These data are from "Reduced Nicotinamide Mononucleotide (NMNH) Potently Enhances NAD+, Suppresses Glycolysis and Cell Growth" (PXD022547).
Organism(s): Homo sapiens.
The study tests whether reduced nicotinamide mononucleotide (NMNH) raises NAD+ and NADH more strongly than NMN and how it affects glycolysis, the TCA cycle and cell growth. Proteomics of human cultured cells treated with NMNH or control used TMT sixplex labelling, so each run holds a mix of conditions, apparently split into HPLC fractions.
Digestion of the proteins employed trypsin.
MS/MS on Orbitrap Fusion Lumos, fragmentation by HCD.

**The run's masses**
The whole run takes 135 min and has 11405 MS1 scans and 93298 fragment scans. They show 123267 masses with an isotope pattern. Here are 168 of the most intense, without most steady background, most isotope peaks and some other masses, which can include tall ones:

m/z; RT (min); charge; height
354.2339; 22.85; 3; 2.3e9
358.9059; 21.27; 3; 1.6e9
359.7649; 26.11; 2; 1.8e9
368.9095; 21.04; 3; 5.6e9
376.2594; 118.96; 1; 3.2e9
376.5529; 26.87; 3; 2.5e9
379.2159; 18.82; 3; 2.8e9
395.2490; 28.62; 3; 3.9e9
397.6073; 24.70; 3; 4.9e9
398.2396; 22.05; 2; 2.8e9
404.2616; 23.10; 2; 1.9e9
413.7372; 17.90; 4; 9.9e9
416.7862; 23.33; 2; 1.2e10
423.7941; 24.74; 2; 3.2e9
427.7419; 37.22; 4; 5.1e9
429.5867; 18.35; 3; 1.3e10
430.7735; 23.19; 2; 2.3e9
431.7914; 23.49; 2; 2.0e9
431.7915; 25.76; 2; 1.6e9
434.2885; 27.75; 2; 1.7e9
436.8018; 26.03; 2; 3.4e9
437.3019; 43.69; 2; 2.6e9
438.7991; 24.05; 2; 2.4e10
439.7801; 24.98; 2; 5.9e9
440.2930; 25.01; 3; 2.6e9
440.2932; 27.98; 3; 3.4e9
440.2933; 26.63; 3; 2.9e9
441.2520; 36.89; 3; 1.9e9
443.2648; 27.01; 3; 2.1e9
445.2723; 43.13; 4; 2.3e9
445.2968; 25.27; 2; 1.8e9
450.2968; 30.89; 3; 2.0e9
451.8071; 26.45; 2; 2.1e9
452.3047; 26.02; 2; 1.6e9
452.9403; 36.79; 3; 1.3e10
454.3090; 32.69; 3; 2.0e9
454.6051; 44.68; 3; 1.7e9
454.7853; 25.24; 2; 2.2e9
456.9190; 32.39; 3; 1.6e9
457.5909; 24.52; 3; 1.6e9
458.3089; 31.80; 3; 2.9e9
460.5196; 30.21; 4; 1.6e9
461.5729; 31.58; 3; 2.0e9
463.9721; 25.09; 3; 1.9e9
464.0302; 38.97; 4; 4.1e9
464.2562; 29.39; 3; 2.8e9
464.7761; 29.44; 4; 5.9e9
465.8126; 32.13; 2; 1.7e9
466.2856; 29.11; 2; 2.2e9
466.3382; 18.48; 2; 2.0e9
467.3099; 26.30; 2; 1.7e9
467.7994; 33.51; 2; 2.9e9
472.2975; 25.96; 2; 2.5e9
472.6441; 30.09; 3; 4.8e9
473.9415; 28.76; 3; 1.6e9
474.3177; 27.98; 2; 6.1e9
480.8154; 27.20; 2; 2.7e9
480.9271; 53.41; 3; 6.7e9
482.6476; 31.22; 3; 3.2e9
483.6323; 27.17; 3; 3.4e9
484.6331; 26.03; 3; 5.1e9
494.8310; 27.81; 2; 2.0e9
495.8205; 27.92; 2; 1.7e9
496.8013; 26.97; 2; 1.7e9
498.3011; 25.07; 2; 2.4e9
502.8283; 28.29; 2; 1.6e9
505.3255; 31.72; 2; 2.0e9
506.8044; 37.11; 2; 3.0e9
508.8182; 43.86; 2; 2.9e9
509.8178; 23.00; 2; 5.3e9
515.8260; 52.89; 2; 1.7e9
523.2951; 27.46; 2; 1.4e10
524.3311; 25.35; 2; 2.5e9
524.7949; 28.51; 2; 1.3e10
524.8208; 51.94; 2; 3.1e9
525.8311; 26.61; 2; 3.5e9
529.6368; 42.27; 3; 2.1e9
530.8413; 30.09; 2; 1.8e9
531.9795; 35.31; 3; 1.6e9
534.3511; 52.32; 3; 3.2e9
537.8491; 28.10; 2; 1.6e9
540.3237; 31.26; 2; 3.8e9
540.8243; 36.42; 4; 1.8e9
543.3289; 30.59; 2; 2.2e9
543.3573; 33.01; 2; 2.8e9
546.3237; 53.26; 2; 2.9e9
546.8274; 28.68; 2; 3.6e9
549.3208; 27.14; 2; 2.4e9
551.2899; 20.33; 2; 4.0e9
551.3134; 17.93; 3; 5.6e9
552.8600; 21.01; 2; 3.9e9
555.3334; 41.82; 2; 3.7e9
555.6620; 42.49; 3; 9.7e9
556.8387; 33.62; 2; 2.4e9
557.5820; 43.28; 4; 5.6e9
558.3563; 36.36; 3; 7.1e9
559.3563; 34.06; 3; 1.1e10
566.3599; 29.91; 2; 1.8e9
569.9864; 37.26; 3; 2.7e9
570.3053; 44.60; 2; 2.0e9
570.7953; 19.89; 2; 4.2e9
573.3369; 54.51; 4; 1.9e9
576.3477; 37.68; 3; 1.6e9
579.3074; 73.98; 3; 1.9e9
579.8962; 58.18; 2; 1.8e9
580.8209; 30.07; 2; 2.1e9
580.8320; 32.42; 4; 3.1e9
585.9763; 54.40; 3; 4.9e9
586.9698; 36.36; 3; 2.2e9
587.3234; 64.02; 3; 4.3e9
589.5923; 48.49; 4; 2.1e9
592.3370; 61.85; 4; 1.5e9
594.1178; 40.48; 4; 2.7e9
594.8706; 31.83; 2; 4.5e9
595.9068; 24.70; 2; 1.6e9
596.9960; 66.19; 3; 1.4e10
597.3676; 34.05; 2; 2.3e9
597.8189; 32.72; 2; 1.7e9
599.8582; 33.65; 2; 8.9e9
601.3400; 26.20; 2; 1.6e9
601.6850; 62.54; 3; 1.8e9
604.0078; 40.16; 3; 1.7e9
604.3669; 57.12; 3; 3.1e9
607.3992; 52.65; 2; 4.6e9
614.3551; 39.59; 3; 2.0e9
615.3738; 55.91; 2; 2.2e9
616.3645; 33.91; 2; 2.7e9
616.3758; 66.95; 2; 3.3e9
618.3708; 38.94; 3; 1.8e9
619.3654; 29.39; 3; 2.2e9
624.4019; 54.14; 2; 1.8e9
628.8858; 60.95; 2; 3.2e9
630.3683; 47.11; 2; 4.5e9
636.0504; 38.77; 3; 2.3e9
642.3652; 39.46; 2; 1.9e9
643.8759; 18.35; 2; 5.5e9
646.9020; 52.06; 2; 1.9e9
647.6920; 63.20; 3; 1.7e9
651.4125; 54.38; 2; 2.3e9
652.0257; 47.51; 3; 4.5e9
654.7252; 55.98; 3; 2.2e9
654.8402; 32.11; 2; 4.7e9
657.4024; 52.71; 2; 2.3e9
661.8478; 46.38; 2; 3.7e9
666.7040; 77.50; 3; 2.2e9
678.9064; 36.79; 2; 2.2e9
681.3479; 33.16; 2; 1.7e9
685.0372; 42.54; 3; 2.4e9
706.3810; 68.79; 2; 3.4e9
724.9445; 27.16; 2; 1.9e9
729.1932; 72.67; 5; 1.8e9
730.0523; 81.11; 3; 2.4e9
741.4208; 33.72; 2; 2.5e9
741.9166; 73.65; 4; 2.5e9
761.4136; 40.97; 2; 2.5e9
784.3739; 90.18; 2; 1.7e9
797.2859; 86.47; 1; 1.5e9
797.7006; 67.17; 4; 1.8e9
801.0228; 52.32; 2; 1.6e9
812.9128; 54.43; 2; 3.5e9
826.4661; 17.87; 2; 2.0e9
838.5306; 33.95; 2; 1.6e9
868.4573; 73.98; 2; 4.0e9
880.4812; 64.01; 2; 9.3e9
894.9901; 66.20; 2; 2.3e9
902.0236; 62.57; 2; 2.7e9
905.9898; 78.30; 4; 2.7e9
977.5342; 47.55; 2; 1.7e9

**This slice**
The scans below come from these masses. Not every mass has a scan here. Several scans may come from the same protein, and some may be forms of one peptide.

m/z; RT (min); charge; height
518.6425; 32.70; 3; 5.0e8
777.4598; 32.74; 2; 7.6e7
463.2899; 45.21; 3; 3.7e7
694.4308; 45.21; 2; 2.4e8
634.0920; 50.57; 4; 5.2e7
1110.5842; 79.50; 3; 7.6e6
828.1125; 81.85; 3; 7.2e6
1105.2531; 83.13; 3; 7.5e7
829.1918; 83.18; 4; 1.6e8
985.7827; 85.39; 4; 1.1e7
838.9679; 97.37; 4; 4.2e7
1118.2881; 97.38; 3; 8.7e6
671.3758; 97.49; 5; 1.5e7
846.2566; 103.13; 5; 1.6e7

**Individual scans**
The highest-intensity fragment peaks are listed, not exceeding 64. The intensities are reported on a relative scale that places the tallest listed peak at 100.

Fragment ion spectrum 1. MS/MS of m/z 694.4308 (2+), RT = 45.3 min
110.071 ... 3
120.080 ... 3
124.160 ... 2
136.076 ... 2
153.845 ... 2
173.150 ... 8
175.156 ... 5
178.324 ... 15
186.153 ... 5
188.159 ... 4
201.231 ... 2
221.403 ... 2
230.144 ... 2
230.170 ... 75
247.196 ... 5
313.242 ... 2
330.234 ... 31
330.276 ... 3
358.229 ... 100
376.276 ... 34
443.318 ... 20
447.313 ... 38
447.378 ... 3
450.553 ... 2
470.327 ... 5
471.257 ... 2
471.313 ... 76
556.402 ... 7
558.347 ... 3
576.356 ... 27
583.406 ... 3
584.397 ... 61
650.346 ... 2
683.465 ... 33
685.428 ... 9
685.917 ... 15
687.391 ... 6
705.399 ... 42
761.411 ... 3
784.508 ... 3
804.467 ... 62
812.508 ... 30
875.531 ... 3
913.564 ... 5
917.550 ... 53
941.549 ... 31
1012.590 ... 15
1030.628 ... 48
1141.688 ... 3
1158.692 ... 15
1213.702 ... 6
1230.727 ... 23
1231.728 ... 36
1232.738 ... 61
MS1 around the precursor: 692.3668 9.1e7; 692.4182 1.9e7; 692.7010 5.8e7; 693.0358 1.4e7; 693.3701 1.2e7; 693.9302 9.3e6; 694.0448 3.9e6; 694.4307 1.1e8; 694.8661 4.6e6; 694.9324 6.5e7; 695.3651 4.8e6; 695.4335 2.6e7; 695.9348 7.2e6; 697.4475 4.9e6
Match: [TMT6plex]-QIIVEEAK[TMT6plex] [99%]
Source protein: Cofilin-2 (CFL2, Q9Y281)
Identified fragments:
230.170  intact tag
330.234  a1
358.229  b1
376.276  y1
443.318  a2
447.313  y2
471.313  b2
556.402  a3
558.347  y3-H2O
576.356  y3
584.397  b3
683.465  b4
685.428  p-H2O++
685.917  p-NH3++
687.391  y4-H2O
705.399  y4
784.508  a5
804.467  y5
812.508  b5
917.550  y6
941.549  b6
1012.590  b7
1030.628  y7

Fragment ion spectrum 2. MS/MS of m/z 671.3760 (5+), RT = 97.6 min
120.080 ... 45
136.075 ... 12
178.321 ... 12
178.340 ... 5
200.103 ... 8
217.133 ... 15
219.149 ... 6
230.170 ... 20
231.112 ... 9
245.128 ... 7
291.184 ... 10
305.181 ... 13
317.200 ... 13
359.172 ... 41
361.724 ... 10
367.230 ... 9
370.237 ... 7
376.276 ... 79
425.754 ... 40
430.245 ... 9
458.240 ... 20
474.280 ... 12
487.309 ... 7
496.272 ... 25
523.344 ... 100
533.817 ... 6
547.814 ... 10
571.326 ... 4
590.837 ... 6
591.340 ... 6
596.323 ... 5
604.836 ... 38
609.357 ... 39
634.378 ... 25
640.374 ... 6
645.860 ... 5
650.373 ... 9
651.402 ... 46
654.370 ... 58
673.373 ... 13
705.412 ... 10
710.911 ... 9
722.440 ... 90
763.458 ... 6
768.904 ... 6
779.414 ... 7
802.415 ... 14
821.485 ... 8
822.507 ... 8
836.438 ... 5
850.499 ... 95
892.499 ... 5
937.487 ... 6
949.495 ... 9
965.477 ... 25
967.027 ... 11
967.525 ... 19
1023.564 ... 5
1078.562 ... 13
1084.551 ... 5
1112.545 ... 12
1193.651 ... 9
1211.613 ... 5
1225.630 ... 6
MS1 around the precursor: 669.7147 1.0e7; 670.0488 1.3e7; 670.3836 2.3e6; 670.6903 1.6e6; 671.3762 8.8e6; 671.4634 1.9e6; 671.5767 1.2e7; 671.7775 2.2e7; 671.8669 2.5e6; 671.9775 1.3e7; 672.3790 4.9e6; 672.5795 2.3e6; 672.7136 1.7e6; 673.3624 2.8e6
Match: [TMT6plex]-HELLQPFNVLYEK[TMT6plex]EGEFVAQFK[TMT6plex] [99%]
Source protein: Proliferation-associated protein 2G4 (PA2G4, Q9UQ80)
Identified fragments:
120.080  imm. F
136.075  imm. Y
200.103  internal AQ
217.133  internal PF-CO
230.170  intact tag
245.128  internal PF
305.181  b3++
359.172  internal PFN
361.724  b4++
367.230  b1
376.276  y1
425.754  b5++
458.240  internal PFNV
474.280  b6++
487.309  internal EK[TMT6plex]
496.272  b2
523.344  y2
547.814  b7++
571.326  internal PFNVL
591.340  b3-H2O
596.323  b8-NH3++
604.836  b8++
609.357  b3
634.378  y3-NH3
645.860  b9-NH3++
650.373  internal YEK[TMT6plex]
651.402  y3
654.370  b9++
673.373  internal EK[TMT6plex]EG
705.412  y4-NH3
710.911  b10++
722.440  b4
763.458  internal LYEK[TMT6plex]
779.414  internal YEK[TMT6plex]E
822.507  a5
850.499  b5
967.027  y12++
967.525  y12++ isotope
1023.564  y13++

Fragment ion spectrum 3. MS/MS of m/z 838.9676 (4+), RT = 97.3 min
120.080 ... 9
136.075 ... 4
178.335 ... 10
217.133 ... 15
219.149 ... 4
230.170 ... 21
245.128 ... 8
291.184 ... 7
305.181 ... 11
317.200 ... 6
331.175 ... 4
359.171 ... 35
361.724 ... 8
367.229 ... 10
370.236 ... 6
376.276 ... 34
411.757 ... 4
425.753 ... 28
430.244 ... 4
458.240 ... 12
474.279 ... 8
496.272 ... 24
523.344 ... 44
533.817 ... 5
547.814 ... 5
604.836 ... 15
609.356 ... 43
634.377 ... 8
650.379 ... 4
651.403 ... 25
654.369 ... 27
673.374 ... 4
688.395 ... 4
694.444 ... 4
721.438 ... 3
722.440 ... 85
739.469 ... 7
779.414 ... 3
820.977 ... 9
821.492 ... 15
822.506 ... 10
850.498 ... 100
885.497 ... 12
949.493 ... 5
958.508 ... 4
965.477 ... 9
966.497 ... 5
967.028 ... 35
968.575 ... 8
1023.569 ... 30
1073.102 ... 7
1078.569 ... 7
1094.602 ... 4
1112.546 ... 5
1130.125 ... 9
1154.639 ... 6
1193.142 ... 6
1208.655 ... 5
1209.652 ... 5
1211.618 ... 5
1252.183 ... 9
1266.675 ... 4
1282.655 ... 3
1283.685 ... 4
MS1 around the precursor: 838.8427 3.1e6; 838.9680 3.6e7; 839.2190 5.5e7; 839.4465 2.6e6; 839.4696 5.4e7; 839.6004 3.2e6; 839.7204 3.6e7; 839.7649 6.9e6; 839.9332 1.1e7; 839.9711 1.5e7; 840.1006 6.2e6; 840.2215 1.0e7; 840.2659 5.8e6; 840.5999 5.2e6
Same neutral mass as scan 2, in a different charge state and at about the same time. The peaks in common include that scan's b7++, b8++, b9++, y1, y2, y3, y12++ and y13++.
Match: [TMT6plex]-HELLQPFNVLYEK[TMT6plex]EGEFVAQFK[TMT6plex] [99%]
Source protein: Proliferation-associated protein 2G4 (PA2G4, Q9UQ80)
Identified fragments:
120.080  imm. F
136.075  imm. Y
217.133  internal PF-CO
230.170  intact tag
245.128  internal PF
305.181  b3++
359.171  internal PFN
361.724  b4++
367.229  b1
376.276  y1
425.753  b5++
458.240  internal PFNV
474.279  b6++
496.272  b2
523.344  y2
547.814  b7++
604.836  b8++
609.356  b3
634.377  y3-NH3
651.403  y3
654.369  b9++
673.374  internal EK[TMT6plex]EG
694.444  a4
722.440  b4
779.414  internal YEK[TMT6plex]E
820.977  y10++
822.506  a5
850.498  b5
885.497  y11++
958.508  y12-NH3++
967.028  y12++
968.575  y6
1023.569  y13++
1073.102  y14++
1130.125  y15++
1154.639  y8
1193.142  b16++
1208.655  b8
1209.652  b8 isotope
1252.183  y17++
1266.675  b17++
1283.685  y9

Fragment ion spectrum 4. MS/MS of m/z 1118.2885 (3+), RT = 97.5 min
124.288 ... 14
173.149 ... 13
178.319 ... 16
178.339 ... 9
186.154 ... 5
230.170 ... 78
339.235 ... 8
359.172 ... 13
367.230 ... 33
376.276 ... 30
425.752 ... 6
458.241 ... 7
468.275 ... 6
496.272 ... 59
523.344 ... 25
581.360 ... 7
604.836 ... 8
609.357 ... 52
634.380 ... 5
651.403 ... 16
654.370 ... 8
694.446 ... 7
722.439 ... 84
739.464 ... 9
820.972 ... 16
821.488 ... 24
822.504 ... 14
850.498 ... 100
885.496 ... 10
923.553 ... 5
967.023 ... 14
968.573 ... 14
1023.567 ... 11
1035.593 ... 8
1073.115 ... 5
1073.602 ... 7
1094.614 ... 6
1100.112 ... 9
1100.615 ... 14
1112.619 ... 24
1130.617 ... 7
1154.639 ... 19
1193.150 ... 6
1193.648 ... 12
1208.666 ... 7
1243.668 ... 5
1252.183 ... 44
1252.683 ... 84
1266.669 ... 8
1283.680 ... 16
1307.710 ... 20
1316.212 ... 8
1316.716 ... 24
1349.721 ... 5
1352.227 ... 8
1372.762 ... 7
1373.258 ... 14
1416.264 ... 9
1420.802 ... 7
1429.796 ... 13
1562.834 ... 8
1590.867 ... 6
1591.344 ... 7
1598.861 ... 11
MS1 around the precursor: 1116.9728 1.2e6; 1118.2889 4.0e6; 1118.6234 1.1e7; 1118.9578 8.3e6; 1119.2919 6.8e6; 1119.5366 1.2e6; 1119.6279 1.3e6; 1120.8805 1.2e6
The same neutral mass as scan 2, in a different charge state and at about the same time. The peaks in common include that scan's b5++, b8++, b9++, y1, y2, y3, y12++ and y13++.
Match: [TMT6plex]-HELLQPFNVLYEK[TMT6plex]EGEFVAQFK[TMT6plex] [99%]
Source protein: Proliferation-associated protein 2G4 (PA2G4, Q9UQ80)
Identified fragments:
230.170  intact tag
339.235  a1
359.172  internal PFN
367.230  b1
376.276  y1
425.752  b5++
458.241  internal PFNV
468.275  a2
496.272  b2
523.344  y2
581.360  a3
604.836  b8++
609.357  b3
634.380  y3-NH3
651.403  y3
654.370  b9++
694.446  a4
722.439  b4
820.972  y10++
822.504  a5
850.498  b5
885.496  y11++
967.023  y12++
968.573  y6
1023.567  y13++
1035.593  b13++
1073.115  y14++
1094.614  b7
1100.112  b14++
1100.615  b14++ isotope
1112.619  p-NH3+++
1154.639  y8
1193.150  b16++
1193.648  b16++ isotope
1208.666  b8
1243.668  y17-NH3++
1252.183  y17++
1252.683  y17++ isotope
1266.669  b17++
1283.680  y9
1316.212  b18++
1316.716  b18++ isotope
1372.762  y19++
1373.258  y19++ isotope
1420.802  b10

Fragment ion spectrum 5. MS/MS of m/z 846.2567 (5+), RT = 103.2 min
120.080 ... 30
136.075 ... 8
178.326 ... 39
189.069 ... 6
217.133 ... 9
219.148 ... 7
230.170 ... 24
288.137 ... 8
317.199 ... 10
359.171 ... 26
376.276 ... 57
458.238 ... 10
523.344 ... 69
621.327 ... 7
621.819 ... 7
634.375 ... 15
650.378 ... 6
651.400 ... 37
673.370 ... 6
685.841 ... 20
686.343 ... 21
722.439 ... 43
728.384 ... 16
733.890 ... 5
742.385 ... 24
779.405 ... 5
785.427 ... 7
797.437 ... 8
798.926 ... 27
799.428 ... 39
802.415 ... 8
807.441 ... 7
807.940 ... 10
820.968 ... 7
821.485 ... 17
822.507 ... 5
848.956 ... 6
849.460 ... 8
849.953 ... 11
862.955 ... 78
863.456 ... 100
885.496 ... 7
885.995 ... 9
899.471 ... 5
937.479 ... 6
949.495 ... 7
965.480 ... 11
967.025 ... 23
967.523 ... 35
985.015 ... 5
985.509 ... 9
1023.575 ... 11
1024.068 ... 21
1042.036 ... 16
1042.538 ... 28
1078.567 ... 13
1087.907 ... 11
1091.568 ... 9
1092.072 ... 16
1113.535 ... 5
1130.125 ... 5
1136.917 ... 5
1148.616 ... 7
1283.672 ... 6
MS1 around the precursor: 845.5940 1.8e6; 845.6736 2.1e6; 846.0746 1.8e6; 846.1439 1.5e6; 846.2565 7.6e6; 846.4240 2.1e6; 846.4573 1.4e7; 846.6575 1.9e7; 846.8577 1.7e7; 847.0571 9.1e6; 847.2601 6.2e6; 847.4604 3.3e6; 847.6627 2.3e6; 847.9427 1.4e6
Relative to scan 4, the neutral mass is about 874.40 Da heavier. The peaks in common include that scan's y1, y2, y3, y9, y10++, y11++, y12++ and y13++. Moved by the same mass, divided by the ion's charge: scan 4's b5++ to 862.955 (b13++ here), b8++ to 1042.036 (b16++ here), b9++ to 1091.568 (b17++ here).
Match: MGVVEC[Carbamidomethyl]AK[TMT6plex]HELLQPFNVLYEK[TMT6plex]EGEFVAQFK[TMT6plex] [99%]
Source protein: Proliferation-associated protein 2G4 (PA2G4, Q9UQ80)
Identified fragments:
120.080  imm. F
136.075  imm. Y
189.069  b2
230.170  intact tag
288.137  b3
359.171  internal PFN
376.276  y1
458.238  internal PFNV
523.344  y2
621.327  b9++
634.375  y3-NH3
651.400  y3
673.370  internal EK[TMT6plex]EG
685.841  b10++
686.343  b10++ isotope
722.439  y4
742.385  b11++
798.926  b12++
799.428  b12++ isotope
820.968  y10++
862.955  b13++
863.456  b13++ isotope
885.496  y11++
885.995  y11++ isotope
967.025  y12++
967.523  y12++ isotope
985.015  b15++
985.509  b15++ isotope
1023.575  y13++
1024.068  y13++ isotope
1042.036  b16++
1042.538  b16++ isotope
1091.568  b17++
1092.072  b17++ isotope
1130.125  y15++
1283.672  y9

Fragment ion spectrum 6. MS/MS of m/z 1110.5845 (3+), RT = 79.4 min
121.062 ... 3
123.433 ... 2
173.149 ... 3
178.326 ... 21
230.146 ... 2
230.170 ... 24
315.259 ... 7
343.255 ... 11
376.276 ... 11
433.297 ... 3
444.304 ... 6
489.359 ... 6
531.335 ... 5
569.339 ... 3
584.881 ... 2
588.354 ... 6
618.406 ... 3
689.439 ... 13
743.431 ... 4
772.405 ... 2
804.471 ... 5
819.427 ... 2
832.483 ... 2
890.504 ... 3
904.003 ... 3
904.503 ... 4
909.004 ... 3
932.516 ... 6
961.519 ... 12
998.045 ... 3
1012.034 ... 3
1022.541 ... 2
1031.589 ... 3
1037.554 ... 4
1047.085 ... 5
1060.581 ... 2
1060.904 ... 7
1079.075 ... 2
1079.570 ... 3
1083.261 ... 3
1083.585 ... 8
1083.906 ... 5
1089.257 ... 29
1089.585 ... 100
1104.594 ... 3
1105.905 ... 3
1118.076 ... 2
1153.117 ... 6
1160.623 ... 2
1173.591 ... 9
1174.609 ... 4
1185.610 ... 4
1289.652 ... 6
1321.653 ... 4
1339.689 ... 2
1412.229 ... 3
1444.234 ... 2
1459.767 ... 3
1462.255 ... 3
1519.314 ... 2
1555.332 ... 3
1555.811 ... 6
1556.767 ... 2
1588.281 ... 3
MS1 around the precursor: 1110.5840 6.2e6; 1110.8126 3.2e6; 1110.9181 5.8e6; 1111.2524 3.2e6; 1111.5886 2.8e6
Match: [TMT6plex]-ITSGPFEPDLYK[TMT6plex]SEM[Oxidation]EVQDAELK[TMT6plex] [99%]
Source protein: Proliferation-associated protein 2G4 (PA2G4, Q9UQ80)
Identified fragments:
230.170  intact tag
315.259  a1
343.255  b1
376.276  y1
444.304  b2
489.359  y2
531.335  b3
588.354  b4
618.406  y3
689.439  y4
804.471  y5
832.483  b6
904.003  b12++
904.503  b12++ isotope
932.516  y6
961.519  b7
1012.034  b14++
1022.541  y13++
1031.589  y7
1047.085  y14-CH4SO++
1079.075  y14++
1079.570  y14++ isotope
1089.257  p-CH4SO+++
1089.585  p-CH4SO+++ isotope
1104.594  p-H2O+++
1160.623  y8
1173.591  b9
1289.652  y9-H2O

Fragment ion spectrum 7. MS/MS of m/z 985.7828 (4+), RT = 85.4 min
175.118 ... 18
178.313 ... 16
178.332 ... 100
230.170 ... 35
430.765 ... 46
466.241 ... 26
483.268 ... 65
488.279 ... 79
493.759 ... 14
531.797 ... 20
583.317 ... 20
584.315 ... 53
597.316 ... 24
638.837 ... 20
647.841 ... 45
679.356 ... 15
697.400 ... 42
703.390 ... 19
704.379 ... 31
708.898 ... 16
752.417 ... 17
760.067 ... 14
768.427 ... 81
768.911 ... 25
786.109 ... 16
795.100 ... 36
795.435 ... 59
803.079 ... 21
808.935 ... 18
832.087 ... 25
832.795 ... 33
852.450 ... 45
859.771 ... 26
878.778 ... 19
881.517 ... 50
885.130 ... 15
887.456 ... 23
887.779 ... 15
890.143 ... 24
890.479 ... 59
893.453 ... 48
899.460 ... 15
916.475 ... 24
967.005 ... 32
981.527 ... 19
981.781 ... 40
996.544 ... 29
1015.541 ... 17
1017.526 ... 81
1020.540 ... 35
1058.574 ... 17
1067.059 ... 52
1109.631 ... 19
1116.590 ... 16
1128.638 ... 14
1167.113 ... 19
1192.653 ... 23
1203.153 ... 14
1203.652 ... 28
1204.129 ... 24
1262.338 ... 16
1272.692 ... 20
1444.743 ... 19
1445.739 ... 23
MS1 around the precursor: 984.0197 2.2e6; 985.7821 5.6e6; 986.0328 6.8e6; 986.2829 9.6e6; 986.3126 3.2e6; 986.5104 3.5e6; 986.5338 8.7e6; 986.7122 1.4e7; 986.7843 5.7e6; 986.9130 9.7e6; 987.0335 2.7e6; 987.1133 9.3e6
Match: [TMT6plex]-K[TMT6plex]GTDDSMTLQSQK[TMT6plex]FQIGDYLDIAITPPNR [99%]
Source protein: Histone deacetylase complex subunit SAP18 (SAP18, O00422)
Identified fragments:
175.118  y1
230.170  intact tag
430.765  b4++
466.241  y4-NH3
483.268  y4
488.279  b5++
531.797  b6++
584.315  y5
597.316  b7++
638.837  b8-H2O++
647.841  b8++
697.400  y6
703.390  b13+++
704.379  b9++
752.417  b14+++
768.427  y7
795.100  b15+++
795.435  b15+++ isotope
832.795  b16+++
881.517  y8
890.143  b18+++
890.479  b18+++ isotope
981.527  p-NH3++++
981.781  p-NH3++++ isotope
996.544  y9
1020.540  b21+++
1109.631  y10
1203.153  y19++
1203.652  y19++ isotope
1272.692  y11
1444.743  y13
1445.739  y13 isotope

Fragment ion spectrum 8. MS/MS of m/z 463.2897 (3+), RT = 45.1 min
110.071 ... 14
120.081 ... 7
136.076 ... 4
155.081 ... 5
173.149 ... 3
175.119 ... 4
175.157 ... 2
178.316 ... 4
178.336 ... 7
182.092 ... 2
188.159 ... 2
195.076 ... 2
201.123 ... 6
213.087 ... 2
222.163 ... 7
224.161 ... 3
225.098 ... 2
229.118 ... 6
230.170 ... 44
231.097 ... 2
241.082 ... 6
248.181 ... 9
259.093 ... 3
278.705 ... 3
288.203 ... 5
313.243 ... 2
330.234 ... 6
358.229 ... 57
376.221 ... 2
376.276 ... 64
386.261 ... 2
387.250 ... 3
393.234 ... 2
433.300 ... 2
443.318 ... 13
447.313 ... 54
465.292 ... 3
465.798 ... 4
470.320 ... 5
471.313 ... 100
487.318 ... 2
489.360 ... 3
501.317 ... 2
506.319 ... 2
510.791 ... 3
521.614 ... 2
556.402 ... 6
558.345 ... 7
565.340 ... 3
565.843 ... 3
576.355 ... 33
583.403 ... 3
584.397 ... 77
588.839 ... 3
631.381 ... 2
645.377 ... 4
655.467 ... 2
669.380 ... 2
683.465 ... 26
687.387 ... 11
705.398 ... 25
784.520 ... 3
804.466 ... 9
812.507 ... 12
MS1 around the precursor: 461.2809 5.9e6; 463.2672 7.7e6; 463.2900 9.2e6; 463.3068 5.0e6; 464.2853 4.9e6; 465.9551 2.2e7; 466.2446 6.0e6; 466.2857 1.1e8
The same neutral mass as scan 1, in a different charge state and at about the same time. The peaks in common include that scan's b3, b4, b5, y1, y2, y3, y4 and y5.
Match: [TMT6plex]-QIIVEEAK[TMT6plex] [99%]
Source protein: Cofilin-2 (CFL2, Q9Y281)
Identified fragments:
201.123  internal VE-CO
224.161  y2++
229.118  internal VE
230.170  intact tag
231.097  internal EE-CO
241.082  internal EE-H2O
259.093  internal EE
330.234  a1
358.229  b1
376.276  y1
443.318  a2
447.313  y2
471.313  b2
556.402  a3
558.345  y3-H2O
576.355  y3
584.397  b3
655.467  a4
683.465  b4
687.387  y4-H2O
705.398  y4
804.466  y5
812.507  b5

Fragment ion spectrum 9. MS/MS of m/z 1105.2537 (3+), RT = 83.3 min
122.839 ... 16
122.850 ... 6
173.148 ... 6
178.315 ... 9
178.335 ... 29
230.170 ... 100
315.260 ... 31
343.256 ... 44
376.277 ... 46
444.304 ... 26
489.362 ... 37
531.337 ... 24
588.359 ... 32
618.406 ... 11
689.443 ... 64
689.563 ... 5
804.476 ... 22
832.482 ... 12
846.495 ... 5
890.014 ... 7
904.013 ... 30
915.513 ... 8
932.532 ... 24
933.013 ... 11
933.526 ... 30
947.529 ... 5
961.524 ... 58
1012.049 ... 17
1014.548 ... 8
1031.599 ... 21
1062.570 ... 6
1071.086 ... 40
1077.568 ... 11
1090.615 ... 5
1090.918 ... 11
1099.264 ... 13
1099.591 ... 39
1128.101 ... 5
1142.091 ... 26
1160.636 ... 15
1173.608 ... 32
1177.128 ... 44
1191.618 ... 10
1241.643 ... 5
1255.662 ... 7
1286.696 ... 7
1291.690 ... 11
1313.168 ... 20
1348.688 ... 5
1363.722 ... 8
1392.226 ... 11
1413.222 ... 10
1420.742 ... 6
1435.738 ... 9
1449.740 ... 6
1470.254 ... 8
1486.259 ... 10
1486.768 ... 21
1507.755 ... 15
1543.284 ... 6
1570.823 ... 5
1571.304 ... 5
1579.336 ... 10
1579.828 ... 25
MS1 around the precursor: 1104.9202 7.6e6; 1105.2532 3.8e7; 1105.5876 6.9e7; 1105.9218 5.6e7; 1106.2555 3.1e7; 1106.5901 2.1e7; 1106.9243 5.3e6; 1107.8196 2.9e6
Against scan 6, this peptide measures about 15.99 Da lighter. Recurring here: scan 6's y1, y2, y3, y4, y5, y6, y7 and y8. Shifted by that mass, divided by the ion's charge: scan 6's y13++ to 1014.548, y14++ to 1071.086.
Match: [TMT6plex]-ITSGPFEPDLYK[TMT6plex]SEMEVQDAELK[TMT6plex] [99%]
Source protein: Proliferation-associated protein 2G4 (PA2G4, Q9UQ80)
Identified fragments:
230.170  intact tag
315.260  a1
343.256  b1
376.277  y1
444.304  b2
489.362  y2
531.337  b3
588.359  b4
618.406  y3
689.443  y4
804.476  y5
832.482  b6
846.495  internal PDLYK[TMT6plex]
904.013  b12++
915.513  y6-NH3
932.532  y6
933.013  y12++
933.526  a7
947.529  b13++
961.524  b7
1012.049  b14++
1014.548  y13++
1031.599  y7
1062.570  y14-NH3++
1071.086  y14++
1077.568  b15++
1099.264  p-H2O+++
1099.591  p-NH3+++
1142.091  b16++
1160.636  y8
1173.608  b9
1177.128  y16++
1191.618  b17++
1241.643  y17++
1255.662  b18++
1286.696  b10
1291.690  y9
1313.168  b19++
1348.688  b20++
1363.722  y19++
1392.226  y20++
1413.222  b21++
1420.742  y10
1435.738  y21++
1449.740  b11
1486.259  y22++
1486.768  y22++ isotope
1507.755  y11

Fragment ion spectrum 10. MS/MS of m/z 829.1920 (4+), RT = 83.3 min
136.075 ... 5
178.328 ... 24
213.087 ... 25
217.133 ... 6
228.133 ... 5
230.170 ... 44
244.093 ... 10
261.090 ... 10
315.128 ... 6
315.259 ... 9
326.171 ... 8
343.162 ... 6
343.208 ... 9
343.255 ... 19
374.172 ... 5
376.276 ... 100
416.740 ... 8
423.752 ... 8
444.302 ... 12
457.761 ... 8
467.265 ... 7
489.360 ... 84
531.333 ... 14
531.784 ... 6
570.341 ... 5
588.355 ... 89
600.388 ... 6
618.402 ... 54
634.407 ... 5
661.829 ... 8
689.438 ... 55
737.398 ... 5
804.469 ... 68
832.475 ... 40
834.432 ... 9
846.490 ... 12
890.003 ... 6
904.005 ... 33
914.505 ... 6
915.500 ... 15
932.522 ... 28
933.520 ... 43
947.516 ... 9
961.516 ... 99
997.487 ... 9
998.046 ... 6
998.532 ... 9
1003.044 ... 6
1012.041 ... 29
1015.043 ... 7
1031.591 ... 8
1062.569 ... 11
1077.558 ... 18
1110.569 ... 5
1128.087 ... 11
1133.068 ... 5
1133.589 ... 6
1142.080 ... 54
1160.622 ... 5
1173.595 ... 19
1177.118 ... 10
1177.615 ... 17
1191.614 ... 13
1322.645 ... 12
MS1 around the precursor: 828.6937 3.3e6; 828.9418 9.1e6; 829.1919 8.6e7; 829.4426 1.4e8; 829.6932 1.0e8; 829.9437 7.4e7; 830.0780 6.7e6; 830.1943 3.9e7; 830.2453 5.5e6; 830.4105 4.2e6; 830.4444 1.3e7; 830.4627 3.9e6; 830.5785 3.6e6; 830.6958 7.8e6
The same neutral mass as scan 9, in a different charge state and at about the same time. Recurring here: that scan's y2, y3, y4, y5, y6, y7, y8 and y16++.
Match: [TMT6plex]-ITSGPFEPDLYK[TMT6plex]SEMEVQDAELK[TMT6plex] [99%]
Source protein: Proliferation-associated protein 2G4 (PA2G4, Q9UQ80)
Identified fragments:
136.075  imm. Y
213.087  internal PD
228.133  internal VQ
230.170  intact tag
244.093  internal QD
261.090  internal EM
315.128  internal QDA
315.259  a1
326.171  internal PDL
343.162  internal VQD
343.255  b1
374.172  internal PFE
376.276  y1
444.302  b2
457.761  y6-H2O++
489.360  y2
531.333  b3
570.341  b4-H2O
588.355  b4
600.388  y3-H2O
618.402  y3
634.407  internal LYK[TMT6plex]
689.438  y4
737.398  internal YK[TMT6plex]SE
804.469  y5
832.475  b6
846.490  internal PDLYK[TMT6plex]
904.005  b12++
914.505  y6-H2O
915.500  y6-NH3
932.522  y6
933.520  a7
947.516  b13++
961.516  b7
1003.044  b14-H2O++
1012.041  b14++
1031.591  y7
1062.569  y14-NH3++
1077.558  b15++
1133.068  b16-H2O++
1142.080  b16++
1160.622  y8
1173.595  b9
1177.118  y16++
1177.615  y16++ isotope
1191.614  b17++

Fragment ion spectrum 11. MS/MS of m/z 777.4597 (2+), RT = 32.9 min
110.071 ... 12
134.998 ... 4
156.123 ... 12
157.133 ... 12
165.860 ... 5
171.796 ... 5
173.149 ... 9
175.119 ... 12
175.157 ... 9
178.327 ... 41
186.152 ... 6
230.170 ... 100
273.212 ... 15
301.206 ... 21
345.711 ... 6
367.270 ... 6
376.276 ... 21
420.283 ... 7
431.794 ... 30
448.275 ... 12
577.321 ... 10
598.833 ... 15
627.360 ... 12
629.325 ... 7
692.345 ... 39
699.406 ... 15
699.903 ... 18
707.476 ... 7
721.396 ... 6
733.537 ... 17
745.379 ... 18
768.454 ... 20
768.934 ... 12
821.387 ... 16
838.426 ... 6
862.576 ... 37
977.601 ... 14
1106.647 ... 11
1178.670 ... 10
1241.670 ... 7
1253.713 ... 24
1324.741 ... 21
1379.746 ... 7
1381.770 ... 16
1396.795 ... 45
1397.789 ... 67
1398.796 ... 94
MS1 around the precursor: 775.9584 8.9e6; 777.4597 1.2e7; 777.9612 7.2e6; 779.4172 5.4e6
Match: [TMT6plex]-AFEDEK[TMT6plex]K[TMT6plex] [99%]
Source protein: Proliferation-associated protein 2G4 (PA2G4, Q9UQ80)
Identified fragments:
230.170  intact tag
273.212  a1
301.206  b1
376.276  y1
420.283  a2
448.275  b2
577.321  b3
627.360  y6++
692.345  b4
733.537  y2
768.454  p-H2O++
821.387  b5
862.576  y3
977.601  y4
1106.647  y5
1253.713  y6

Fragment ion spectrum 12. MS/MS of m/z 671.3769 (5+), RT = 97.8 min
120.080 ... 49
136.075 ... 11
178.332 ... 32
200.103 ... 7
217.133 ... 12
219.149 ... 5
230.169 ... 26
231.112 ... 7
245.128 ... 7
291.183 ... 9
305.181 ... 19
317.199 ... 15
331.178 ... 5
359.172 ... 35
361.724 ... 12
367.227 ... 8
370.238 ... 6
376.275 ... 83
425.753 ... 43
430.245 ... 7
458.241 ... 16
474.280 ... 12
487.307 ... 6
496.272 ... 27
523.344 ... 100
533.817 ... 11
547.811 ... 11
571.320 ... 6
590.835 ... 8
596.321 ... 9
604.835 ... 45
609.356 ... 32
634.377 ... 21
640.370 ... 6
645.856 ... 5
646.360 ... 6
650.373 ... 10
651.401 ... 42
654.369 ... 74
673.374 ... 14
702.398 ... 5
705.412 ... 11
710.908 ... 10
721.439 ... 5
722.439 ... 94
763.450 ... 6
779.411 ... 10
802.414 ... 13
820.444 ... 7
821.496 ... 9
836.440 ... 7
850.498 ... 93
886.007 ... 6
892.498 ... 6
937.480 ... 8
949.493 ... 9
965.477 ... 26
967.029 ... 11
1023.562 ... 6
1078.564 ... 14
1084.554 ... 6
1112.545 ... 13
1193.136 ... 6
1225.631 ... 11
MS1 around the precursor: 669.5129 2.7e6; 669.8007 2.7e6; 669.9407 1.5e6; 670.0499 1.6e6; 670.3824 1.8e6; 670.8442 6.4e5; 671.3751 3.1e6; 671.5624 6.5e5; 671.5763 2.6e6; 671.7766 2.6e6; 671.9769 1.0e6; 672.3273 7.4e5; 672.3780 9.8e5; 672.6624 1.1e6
Same neutral mass as scan 4, in a different charge state and at about the same time. Recurring here: scan 4's b8++, b9++, b16++, y1, y2, y3, y12++ and y13++.
Match: [TMT6plex]-HELLQPFNVLYEK[TMT6plex]EGEFVAQFK[TMT6plex] [99%]
Source protein: Proliferation-associated protein 2G4 (PA2G4, Q9UQ80)
Identified fragments:
120.080  imm. F
136.075  imm. Y
200.103  internal AQ
217.133  internal PF-CO
230.169  intact tag
245.128  internal PF
305.181  b3++
359.172  internal PFN
361.724  b4++
367.227  b1
376.275  y1
425.753  b5++
458.241  internal PFNV
474.280  b6++
487.307  internal EK[TMT6plex]
496.272  b2
523.344  y2
547.811  b7++
571.320  internal PFNVL
596.321  b8-NH3++
604.835  b8++
609.356  b3
634.377  y3-NH3
645.856  b9-NH3++
646.360  b9-NH3++ isotope
650.373  internal YEK[TMT6plex]
651.401  y3
654.369  b9++
673.374  internal EK[TMT6plex]EG
702.398  b10-NH3++
705.412  y4-NH3
710.908  b10++
722.439  b4
763.450  internal LYEK[TMT6plex]
779.411  internal YEK[TMT6plex]E
850.498  b5
967.029  y12++
1023.562  y13++
1193.136  b16++

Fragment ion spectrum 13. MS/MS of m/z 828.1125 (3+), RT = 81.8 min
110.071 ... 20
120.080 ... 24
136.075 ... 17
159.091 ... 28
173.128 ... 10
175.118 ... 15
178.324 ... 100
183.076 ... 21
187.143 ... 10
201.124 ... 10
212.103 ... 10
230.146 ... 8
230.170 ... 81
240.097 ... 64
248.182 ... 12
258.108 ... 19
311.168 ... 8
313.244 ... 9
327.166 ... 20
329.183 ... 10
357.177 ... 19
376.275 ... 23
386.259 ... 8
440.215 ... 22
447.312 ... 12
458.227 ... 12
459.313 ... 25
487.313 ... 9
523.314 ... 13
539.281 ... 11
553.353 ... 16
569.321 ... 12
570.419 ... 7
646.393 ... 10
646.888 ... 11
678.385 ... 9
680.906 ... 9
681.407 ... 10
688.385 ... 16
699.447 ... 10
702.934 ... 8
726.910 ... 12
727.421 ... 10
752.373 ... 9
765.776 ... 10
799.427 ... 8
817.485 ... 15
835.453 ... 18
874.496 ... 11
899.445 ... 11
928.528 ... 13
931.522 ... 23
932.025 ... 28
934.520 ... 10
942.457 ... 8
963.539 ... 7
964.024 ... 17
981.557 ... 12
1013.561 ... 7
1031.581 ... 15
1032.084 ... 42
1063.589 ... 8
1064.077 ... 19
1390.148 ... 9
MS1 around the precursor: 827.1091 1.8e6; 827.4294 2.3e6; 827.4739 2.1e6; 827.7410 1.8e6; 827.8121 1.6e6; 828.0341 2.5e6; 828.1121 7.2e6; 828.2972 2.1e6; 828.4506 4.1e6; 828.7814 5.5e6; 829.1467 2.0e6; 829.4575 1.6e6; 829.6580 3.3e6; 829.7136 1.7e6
Match: [Acetyl]-ASGVTVNDEVIK[TMT6plex]VFNDM[Oxidation]K[TMT6plex] [99%]
Source protein: Cofilin-2 (CFL2, Q9Y281)
Identified fragments:
120.080  imm. F
183.076  b2-H2O
230.170  intact tag
240.097  b3-H2O
258.108  b3
329.183  a4
357.177  b4
376.275  y1
440.215  b5-H2O
458.227  b5
459.313  y2-CH4SO
523.314  y2
539.281  b6-H2O
570.419  internal VIK[TMT6plex]
646.393  y7-CH4SO++
678.385  y7++
688.385  y4-CH4SO
752.373  y4
835.453  y5-CH4SO
899.445  y5
931.522  y12-CH4SO++
932.025  y12-CH4SO++ isotope
934.520  y6-CH4SO
963.539  y12++
1031.581  y14-CH4SO++
1063.589  y14++

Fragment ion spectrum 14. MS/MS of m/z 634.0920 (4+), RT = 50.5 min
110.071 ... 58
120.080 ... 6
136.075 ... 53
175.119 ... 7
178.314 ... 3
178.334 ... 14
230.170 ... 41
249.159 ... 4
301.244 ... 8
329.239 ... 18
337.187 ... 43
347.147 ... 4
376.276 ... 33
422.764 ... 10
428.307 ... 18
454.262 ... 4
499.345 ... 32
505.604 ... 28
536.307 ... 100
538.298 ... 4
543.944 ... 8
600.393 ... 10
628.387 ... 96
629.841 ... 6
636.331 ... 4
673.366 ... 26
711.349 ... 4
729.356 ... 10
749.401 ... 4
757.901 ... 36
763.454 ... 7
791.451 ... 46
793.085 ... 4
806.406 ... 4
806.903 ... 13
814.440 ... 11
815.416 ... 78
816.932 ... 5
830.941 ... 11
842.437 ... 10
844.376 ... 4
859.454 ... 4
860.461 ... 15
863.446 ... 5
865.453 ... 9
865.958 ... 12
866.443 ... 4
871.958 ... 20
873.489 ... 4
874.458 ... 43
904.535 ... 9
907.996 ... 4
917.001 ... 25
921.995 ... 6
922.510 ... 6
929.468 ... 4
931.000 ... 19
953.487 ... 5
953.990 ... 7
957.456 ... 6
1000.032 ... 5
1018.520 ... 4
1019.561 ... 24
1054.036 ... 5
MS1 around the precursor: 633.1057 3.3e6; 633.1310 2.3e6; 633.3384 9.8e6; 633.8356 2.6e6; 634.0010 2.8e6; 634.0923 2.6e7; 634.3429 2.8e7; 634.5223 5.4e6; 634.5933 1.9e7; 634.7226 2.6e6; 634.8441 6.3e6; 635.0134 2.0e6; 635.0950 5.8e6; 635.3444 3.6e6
Match: [TMT6plex]-VVAEYLN[Deamidated]GAVREESIHC[Carbamidomethyl]K[TMT6plex] [99%]
Source protein: Large ribosomal subunit protein mL43 (MRPL43, Q8N983)
Identified fragments:
110.071  imm. H
136.075  imm. Y
230.170  intact tag
301.244  a1
329.239  b1
337.187  y3++
376.276  y1
428.307  b2
499.345  b3
505.604  y11+++
536.307  y2
543.944  y12+++
600.393  a4
628.387  b4
629.841  p-NH3++++
673.366  y3
757.901  y11++
763.454  a5
791.451  b5
806.406  y12-H2O++
806.903  y12-NH3++
815.416  y12++
830.941  b13++
863.446  y13-NH3++
865.453  b14-H2O++
865.958  b14-H2O++ isotope
871.958  y13++
873.489  y5
874.458  b14++
904.535  b6
921.995  b15-H2O++
931.000  b15++
953.487  y14++
953.990  y14++ isotope
1019.561  b7

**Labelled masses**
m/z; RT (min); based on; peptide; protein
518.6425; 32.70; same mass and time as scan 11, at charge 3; [TMT6plex]-AFEDEK[TMT6plex]K[TMT6plex]; PA2G4
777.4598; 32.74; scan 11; [TMT6plex]-AFEDEK[TMT6plex]K[TMT6plex]; PA2G4
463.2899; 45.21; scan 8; [TMT6plex]-QIIVEEAK[TMT6plex]; CFL2
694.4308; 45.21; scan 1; [TMT6plex]-QIIVEEAK[TMT6plex]; CFL2
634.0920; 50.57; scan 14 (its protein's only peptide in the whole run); [TMT6plex]-VVAEYLN[Deamidated]GAVREESIHC[Carbamidomethyl]K[TMT6plex]; MRPL43 (rests on one peptide)
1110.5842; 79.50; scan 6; [TMT6plex]-ITSGPFEPDLYK[TMT6plex]SEM[Oxidation]EVQDAELK[TMT6plex]; PA2G4
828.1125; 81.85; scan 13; [Acetyl]-ASGVTVNDEVIK[TMT6plex]VFNDM[Oxidation]K[TMT6plex]; CFL2
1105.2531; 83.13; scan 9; [TMT6plex]-ITSGPFEPDLYK[TMT6plex]SEMEVQDAELK[TMT6plex]; PA2G4
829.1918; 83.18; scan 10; [TMT6plex]-ITSGPFEPDLYK[TMT6plex]SEMEVQDAELK[TMT6plex]; PA2G4
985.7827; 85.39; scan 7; [TMT6plex]-K[TMT6plex]GTDDSMTLQSQK[TMT6plex]FQIGDYLDIAITPPNR; SAP18
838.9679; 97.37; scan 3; [TMT6plex]-HELLQPFNVLYEK[TMT6plex]EGEFVAQFK[TMT6plex]; PA2G4
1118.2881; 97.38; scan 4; [TMT6plex]-HELLQPFNVLYEK[TMT6plex]EGEFVAQFK[TMT6plex]; PA2G4
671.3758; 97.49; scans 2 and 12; [TMT6plex]-HELLQPFNVLYEK[TMT6plex]EGEFVAQFK[TMT6plex]; PA2G4
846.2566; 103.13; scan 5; MGVVEC[Carbamidomethyl]AK[TMT6plex]HELLQPFNVLYEK[TMT6plex]EGEFVAQFK[TMT6plex]; PA2G4

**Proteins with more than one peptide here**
- Scans 1, 8 and 13: 2 peptides of Cofilin-2 (CFL2, Q9Y281). These scans cover residues 2-19 and 46-53 of its 166 residues.
- Scans 2, 3, 4, 5, 6, 9, 10, 11 and 12: 4 peptides of Proliferation-associated protein 2G4 (PA2G4, Q9UQ80). These scans cover residues 282-288, 291-320 and 333-355 of its 394 residues.